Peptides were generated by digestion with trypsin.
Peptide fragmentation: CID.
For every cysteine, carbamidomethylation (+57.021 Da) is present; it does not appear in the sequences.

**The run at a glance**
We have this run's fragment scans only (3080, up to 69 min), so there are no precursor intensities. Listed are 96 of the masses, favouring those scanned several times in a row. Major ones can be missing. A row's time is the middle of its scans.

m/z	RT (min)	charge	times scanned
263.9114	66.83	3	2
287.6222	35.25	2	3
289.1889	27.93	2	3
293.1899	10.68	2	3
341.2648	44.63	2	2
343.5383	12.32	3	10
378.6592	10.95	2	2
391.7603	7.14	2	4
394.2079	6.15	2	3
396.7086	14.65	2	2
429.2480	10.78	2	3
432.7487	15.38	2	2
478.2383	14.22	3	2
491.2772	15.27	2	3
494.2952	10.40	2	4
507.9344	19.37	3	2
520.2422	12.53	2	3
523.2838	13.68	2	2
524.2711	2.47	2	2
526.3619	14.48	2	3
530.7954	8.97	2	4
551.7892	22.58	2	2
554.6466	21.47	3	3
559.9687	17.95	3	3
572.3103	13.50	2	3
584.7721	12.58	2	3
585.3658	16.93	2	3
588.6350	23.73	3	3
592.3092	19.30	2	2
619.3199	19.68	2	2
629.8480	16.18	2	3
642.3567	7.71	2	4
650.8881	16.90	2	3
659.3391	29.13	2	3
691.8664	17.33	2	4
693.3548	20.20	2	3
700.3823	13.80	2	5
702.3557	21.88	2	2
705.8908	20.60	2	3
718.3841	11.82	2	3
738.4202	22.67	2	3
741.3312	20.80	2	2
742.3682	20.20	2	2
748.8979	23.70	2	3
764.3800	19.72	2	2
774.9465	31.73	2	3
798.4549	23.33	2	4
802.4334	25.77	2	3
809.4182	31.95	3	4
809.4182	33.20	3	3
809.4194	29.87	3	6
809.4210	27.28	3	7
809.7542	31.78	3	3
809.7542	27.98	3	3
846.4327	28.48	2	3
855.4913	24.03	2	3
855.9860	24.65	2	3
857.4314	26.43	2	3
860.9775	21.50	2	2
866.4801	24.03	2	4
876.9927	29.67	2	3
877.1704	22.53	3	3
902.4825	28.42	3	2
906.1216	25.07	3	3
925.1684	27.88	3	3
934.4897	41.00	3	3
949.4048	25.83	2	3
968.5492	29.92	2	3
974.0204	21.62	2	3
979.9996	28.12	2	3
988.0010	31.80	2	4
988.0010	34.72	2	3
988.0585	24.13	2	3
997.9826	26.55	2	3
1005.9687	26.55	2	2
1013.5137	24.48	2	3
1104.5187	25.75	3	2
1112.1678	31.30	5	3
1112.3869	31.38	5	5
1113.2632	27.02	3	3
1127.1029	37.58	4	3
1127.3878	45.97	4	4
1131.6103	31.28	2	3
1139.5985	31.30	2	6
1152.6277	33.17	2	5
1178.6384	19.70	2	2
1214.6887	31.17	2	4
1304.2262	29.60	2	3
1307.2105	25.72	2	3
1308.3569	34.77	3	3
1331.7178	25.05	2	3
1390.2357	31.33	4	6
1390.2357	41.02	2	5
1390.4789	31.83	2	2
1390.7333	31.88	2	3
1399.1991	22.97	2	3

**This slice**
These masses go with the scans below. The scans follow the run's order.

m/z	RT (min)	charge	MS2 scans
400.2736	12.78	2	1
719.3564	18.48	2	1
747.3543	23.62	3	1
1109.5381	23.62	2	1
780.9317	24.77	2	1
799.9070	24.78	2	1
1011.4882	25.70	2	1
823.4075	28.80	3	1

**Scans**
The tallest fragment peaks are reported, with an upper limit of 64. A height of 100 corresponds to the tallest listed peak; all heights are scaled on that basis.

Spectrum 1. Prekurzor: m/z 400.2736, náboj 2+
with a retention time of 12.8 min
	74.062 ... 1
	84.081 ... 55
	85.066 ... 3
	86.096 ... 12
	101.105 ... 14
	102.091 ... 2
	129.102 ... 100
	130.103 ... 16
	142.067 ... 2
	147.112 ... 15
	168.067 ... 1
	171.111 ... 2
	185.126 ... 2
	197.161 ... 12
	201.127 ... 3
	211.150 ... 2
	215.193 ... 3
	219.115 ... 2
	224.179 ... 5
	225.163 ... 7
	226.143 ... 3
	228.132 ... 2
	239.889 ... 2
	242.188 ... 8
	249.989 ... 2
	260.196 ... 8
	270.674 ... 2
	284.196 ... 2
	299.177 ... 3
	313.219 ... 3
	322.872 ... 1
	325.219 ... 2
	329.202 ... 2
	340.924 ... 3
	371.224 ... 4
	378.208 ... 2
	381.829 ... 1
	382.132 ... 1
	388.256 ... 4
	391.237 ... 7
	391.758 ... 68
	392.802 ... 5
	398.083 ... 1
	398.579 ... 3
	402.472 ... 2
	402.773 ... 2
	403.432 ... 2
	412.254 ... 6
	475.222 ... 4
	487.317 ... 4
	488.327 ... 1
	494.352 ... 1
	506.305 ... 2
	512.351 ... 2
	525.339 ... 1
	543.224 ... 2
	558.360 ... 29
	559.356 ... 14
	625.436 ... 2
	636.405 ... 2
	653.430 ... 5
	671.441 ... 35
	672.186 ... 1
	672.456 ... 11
Putative IDs: {"KLAVQLK": "85%"}
What each peak is: 147.112 y1; 260.196 y2; 388.256 y3; 487.317 y4; 558.360 y5; 671.441 y6; 242.188 b2; 313.219 b3; 270.674 b5++; 653.430 b6; 129.102 y1-H2O; 371.224 y3-NH3; 224.179 b2-H2O; 225.163 b2-NH3; 636.405 b6-NH3; 101.105 a1; 625.436 a6; 391.758 precursor-NH3++; 284.196 internal LAV; 412.254 internal LAVQ; 84.081 immonium K-NH3; 86.096 immonium L/I

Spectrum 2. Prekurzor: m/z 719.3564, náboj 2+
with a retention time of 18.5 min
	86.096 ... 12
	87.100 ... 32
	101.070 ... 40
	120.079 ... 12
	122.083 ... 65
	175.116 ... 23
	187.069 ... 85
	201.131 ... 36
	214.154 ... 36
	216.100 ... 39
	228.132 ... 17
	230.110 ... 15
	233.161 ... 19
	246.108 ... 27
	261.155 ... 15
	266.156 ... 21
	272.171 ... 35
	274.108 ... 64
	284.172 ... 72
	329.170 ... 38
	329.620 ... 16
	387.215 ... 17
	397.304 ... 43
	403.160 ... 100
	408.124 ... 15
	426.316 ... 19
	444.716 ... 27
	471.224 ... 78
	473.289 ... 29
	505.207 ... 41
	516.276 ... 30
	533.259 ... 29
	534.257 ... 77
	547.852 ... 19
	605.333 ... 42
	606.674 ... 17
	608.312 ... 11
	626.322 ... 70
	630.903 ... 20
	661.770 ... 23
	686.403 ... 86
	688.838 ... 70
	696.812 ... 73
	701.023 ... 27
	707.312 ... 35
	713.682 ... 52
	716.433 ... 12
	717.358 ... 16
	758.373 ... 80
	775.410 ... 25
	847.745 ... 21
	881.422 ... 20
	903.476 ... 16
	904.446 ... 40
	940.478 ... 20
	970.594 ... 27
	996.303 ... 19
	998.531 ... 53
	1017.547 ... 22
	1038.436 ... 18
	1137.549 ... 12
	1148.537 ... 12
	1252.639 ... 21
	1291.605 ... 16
Putative IDs: {"DASFIQ[+0.9840]NTYLHK": "98%"}
What each peak is: 284.172 y2; 775.410 y6; 904.446 y7; 1017.547 y8; 626.322 y10++; 187.069 b2; 274.108 b3; 534.257 b5; 1291.605 b11; 758.373 y6-NH3; 403.160 b4-H2O; 246.108 a3; 86.096 immonium L/I; 120.079 immonium F

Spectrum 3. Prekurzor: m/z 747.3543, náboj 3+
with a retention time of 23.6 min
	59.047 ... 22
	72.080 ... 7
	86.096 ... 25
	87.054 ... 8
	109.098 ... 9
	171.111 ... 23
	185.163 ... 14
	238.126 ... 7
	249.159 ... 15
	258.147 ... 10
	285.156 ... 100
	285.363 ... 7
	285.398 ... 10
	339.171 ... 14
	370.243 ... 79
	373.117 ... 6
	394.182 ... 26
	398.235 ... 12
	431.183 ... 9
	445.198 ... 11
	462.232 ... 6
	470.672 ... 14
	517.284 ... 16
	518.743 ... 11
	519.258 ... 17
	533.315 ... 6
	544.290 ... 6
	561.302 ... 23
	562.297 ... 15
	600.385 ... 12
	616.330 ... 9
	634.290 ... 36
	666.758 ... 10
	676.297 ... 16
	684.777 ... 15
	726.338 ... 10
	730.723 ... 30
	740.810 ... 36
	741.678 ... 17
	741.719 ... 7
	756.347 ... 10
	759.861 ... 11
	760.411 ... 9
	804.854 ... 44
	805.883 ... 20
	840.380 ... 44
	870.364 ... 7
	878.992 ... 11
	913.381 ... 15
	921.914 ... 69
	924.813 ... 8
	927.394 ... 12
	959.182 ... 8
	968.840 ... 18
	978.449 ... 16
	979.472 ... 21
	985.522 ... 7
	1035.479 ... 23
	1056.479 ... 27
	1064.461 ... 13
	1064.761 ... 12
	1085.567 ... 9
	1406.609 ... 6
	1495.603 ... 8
Putative IDs: {"IGNIYAPEDCPDLCVNIVR and a sodium ion in place of a proton (+21.982 Da), position not fixed by the fragments": "90%"}
What each peak is: 600.385 y5; 760.411 y6; 1085.567 y9; 756.347 y12++; 804.854 y13++; 840.380 y14++; 921.914 y15++; 978.449 y16++; 1035.479 y17++; 171.111 b2; 285.156 b3; 398.235 b4; 561.302 b5; 370.243 y3-NH3; 913.381 y15-NH3++; 741.678 precursor-NH3+++; 373.117 internal CPD; 462.232 internal NIYA; 72.080 immonium V; 86.096 immonium L/I; 87.054 immonium N

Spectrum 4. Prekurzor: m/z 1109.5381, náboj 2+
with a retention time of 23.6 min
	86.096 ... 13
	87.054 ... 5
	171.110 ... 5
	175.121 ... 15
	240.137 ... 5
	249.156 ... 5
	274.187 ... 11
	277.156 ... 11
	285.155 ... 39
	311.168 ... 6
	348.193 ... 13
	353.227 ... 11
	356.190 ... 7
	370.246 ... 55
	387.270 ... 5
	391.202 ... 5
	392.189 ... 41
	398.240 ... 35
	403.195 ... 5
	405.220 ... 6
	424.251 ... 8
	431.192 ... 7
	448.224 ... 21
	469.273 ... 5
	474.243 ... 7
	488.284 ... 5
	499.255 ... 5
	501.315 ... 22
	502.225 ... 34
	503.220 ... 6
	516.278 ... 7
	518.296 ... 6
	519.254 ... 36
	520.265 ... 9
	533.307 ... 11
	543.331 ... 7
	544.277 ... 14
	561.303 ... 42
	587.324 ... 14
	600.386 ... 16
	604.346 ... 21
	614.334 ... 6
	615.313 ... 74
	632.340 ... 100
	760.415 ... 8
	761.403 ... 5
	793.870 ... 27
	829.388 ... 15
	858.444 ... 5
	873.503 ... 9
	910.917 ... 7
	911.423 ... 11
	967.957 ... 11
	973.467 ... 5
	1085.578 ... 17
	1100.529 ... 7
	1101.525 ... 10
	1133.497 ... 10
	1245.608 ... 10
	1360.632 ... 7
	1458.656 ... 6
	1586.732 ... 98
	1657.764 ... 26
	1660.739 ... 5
Relative to scan 3, the neutral mass is about 21.98 Da lighter. The peaks in common include that scan's b2, b3, b4, b5, y5, y6 and y9. Moved by the same mass, divided by the ion's charge: scan 3's y13++ to 793.870, y14++ to 829.388, y15++ to 910.917.
Putative IDs: {"IGNIYAPEDCPDLCVNIVR": "99%"}
What each peak is: 175.121 y1; 274.187 y2; 387.270 y3; 501.315 y4; 600.386 y5; 760.415 y6; 873.503 y7; 1085.578 y9; 1245.608 y10; 1360.632 y11; 1586.732 y13; 793.870 y13++; 1657.764 y14; 829.388 y14++; 910.917 y15++; 171.110 b2; 285.155 b3; 398.240 b4; 561.303 b5; 632.340 b6; 858.444 b8; 973.467 b9; 1133.497 b10; 1458.656 b13; 370.246 y3-NH3; 544.277 b5-NH3; 614.334 b6-H2O; 615.313 b6-NH3; 533.307 a5; 604.346 a6; 1100.529 precursor-H2O++; 277.156 internal IY; 348.193 internal IYA; 86.096 immonium L/I; 87.054 immonium N; 911.423 y15++ M+1

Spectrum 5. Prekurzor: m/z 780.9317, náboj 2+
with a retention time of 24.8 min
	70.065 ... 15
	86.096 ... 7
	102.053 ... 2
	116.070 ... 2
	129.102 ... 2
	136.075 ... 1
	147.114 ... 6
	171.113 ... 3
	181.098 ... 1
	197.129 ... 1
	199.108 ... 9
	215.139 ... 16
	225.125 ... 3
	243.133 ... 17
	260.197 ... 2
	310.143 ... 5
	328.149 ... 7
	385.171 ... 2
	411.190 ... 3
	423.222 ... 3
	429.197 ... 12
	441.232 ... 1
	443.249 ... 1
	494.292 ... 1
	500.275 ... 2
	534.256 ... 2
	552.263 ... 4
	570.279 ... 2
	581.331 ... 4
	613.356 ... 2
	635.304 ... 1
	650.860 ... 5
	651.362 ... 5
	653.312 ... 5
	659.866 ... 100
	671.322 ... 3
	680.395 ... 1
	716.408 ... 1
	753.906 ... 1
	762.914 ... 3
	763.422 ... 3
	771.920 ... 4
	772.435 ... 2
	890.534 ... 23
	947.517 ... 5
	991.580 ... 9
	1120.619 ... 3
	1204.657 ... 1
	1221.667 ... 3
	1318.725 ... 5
Putative IDs: {"ELPTETPLVSAYLK": "99%"}
What each peak is: 147.114 y1; 260.197 y2; 494.292 y4; 581.331 y5; 680.395 y6; 890.534 y8; 991.580 y9; 1120.619 y10; 1221.667 y11; 1318.725 y12; 659.866 y12++; 716.408 y13++; 243.133 b2; 441.232 b4; 570.279 b5; 671.322 b6; 129.102 y1-H2O; 1204.657 y11-NH3; 650.860 y12-H2O++; 225.125 b2-H2O; 423.222 b4-H2O; 552.263 b5-H2O; 653.312 b6-H2O; 102.053 a1; 215.139 a2; 771.920 precursor-H2O++; 171.113 internal PT-CO; 181.098 internal PT-H2O; 199.108 internal PT; 328.149 internal PTE; 429.197 internal PTET; 70.065 immonium P; 86.096 immonium L/I; 136.075 immonium Y; 651.362 y12-H2O++ M+1

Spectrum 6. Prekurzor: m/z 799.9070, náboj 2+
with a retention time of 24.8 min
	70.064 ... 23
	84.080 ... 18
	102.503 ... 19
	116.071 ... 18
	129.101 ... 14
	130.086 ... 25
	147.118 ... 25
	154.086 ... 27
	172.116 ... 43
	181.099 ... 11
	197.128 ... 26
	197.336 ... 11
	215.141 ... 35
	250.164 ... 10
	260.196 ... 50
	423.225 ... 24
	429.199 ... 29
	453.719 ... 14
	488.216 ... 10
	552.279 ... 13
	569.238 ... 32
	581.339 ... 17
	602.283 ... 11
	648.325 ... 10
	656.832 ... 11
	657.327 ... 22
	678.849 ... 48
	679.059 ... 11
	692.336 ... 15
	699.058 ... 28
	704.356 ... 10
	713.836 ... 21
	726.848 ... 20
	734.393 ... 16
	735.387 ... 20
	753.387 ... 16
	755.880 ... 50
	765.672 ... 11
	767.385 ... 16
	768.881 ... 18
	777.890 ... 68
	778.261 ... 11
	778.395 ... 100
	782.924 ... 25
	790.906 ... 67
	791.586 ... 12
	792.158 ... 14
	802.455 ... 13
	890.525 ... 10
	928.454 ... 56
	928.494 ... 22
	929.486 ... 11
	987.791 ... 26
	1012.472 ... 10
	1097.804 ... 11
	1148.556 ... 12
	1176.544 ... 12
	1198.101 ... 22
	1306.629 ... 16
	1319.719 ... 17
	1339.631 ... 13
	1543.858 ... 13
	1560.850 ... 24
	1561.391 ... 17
Putative IDs: {"ELPTETPLVSAYLK + a potassium ion in place of a proton (+37.956 Da) (site open)": "40%"}
What each peak is: 260.196 y2; 581.339 y5; 890.525 y8; 678.849 y12++; 735.387 y13++; 1176.544 b11; 1339.631 b12; 129.101 y1-H2O; 130.086 y1-NH3; 423.225 b4-H2O; 215.141 a2; 1148.556 a11; 790.906 precursor-H2O++; 70.064 immonium P; 84.080 immonium K-NH3

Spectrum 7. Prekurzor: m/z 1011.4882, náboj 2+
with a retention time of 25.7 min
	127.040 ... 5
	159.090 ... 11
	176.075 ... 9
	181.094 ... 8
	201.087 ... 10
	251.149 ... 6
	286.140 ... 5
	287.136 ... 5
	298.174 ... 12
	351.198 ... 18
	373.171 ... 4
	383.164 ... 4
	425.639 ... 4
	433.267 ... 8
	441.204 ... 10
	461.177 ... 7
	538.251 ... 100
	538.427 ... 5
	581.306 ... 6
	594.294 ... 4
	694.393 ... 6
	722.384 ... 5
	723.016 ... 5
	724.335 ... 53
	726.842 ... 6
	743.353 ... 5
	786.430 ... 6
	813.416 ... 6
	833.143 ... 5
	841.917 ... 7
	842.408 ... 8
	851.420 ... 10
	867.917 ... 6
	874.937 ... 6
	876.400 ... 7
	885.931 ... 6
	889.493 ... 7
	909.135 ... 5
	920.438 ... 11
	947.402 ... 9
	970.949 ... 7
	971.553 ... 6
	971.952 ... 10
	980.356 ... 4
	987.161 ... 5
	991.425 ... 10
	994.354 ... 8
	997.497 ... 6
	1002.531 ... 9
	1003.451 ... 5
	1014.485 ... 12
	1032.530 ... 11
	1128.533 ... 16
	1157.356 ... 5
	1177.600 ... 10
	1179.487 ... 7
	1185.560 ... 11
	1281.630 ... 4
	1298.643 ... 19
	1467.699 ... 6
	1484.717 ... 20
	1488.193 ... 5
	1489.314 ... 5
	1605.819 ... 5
Putative IDs: {"IHSIEAAEYNGIWPTSSF": "99%"}
What each peak is: 441.204 y4; 538.251 y5; 724.335 y6; 251.149 b2; 722.384 b7; 851.420 b8; 1014.485 b9; 1128.533 b10; 1185.560 b11; 1298.643 b12; 1484.717 b13; 841.917 b15++; 1281.630 b12-NH3; 1467.699 b13-NH3; 920.438 b17-NH3++; 694.393 a7; 201.087 internal EA; 286.140 internal PTS; 373.171 internal PTSS; 159.090 immonium W

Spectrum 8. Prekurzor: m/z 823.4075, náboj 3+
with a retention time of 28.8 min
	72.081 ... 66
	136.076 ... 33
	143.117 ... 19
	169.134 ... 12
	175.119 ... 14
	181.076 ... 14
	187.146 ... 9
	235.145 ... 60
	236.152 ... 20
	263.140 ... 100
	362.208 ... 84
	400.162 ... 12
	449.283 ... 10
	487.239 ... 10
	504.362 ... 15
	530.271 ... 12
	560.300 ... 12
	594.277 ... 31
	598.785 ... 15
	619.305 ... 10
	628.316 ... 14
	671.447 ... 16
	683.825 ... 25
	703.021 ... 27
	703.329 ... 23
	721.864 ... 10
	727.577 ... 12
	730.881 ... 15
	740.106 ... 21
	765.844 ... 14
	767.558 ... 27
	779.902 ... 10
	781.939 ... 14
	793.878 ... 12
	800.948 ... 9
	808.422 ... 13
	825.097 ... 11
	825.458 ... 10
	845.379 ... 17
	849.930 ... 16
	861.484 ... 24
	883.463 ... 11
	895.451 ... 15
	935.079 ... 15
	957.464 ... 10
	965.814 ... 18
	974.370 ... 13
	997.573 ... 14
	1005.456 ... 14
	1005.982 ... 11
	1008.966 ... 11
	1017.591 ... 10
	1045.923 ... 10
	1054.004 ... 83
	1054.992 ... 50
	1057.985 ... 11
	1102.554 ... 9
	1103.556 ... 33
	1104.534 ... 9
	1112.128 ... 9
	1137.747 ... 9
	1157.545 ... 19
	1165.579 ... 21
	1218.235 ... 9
Putative IDs: unknown

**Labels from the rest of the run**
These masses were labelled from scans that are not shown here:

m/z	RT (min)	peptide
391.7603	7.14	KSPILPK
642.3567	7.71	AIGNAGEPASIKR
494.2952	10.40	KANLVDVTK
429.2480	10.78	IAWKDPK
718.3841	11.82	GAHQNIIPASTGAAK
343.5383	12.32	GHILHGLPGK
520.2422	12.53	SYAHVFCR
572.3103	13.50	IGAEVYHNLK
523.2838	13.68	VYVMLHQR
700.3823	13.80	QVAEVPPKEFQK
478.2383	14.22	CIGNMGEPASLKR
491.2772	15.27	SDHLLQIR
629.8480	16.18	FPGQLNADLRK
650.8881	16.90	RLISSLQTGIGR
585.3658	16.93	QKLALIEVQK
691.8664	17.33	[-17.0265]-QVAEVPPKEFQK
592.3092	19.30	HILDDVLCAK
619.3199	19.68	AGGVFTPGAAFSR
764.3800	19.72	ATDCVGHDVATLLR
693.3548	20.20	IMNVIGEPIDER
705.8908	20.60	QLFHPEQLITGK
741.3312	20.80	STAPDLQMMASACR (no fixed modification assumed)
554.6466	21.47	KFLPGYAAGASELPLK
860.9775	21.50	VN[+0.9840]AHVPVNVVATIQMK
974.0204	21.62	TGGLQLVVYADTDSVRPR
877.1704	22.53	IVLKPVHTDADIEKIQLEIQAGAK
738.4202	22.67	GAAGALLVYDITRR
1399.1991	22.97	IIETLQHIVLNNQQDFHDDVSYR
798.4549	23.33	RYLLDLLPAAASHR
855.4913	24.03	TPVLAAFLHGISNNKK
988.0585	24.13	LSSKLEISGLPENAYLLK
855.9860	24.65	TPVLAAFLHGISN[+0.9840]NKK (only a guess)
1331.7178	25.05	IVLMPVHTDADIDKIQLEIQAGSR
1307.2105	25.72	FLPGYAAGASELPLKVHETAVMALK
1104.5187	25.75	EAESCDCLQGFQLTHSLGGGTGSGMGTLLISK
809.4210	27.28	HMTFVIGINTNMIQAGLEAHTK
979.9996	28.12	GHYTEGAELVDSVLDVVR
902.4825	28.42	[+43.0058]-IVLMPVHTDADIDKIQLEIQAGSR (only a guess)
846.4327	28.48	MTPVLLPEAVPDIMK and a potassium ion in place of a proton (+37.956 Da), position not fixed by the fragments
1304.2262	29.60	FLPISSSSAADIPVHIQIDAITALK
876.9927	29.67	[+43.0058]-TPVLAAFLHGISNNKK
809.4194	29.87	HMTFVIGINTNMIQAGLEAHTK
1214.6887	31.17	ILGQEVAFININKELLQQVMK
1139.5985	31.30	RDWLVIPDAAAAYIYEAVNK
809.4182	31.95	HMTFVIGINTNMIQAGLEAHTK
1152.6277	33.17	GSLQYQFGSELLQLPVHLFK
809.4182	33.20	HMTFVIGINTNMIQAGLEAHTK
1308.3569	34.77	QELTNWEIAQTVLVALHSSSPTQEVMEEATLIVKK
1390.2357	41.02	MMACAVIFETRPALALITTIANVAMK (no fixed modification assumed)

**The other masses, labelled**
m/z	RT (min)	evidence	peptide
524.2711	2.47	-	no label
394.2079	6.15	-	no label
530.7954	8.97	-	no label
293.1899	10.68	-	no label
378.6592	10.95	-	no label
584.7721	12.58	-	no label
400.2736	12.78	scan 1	KLAVQLK
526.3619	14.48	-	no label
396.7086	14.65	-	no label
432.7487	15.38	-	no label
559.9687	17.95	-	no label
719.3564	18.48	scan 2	DASFIQ[+0.9840]NTYLHK
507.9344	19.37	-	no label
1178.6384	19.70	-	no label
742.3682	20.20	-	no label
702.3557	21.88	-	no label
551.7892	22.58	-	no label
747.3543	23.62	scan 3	IGNIYAPEDCPDLCVNIVR with a sodium ion in place of a proton (+21.982 Da) (unlocalised)
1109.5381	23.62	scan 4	IGNIYAPEDCPDLCVNIVR
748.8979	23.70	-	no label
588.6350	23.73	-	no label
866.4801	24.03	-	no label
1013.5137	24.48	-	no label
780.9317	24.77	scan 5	ELPTETPLVSAYLK
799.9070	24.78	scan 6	ELPTETPLVSAYLK, carrying a potassium ion in place of a proton (+37.956 Da) at an undetermined site (only a guess)
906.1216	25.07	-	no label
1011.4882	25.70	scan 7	IHSIEAAEYNGIWPTSSF
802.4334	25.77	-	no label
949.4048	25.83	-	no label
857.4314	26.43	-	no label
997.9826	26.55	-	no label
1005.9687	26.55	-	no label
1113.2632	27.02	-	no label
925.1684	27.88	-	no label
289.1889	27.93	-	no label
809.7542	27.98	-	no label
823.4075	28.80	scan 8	no label
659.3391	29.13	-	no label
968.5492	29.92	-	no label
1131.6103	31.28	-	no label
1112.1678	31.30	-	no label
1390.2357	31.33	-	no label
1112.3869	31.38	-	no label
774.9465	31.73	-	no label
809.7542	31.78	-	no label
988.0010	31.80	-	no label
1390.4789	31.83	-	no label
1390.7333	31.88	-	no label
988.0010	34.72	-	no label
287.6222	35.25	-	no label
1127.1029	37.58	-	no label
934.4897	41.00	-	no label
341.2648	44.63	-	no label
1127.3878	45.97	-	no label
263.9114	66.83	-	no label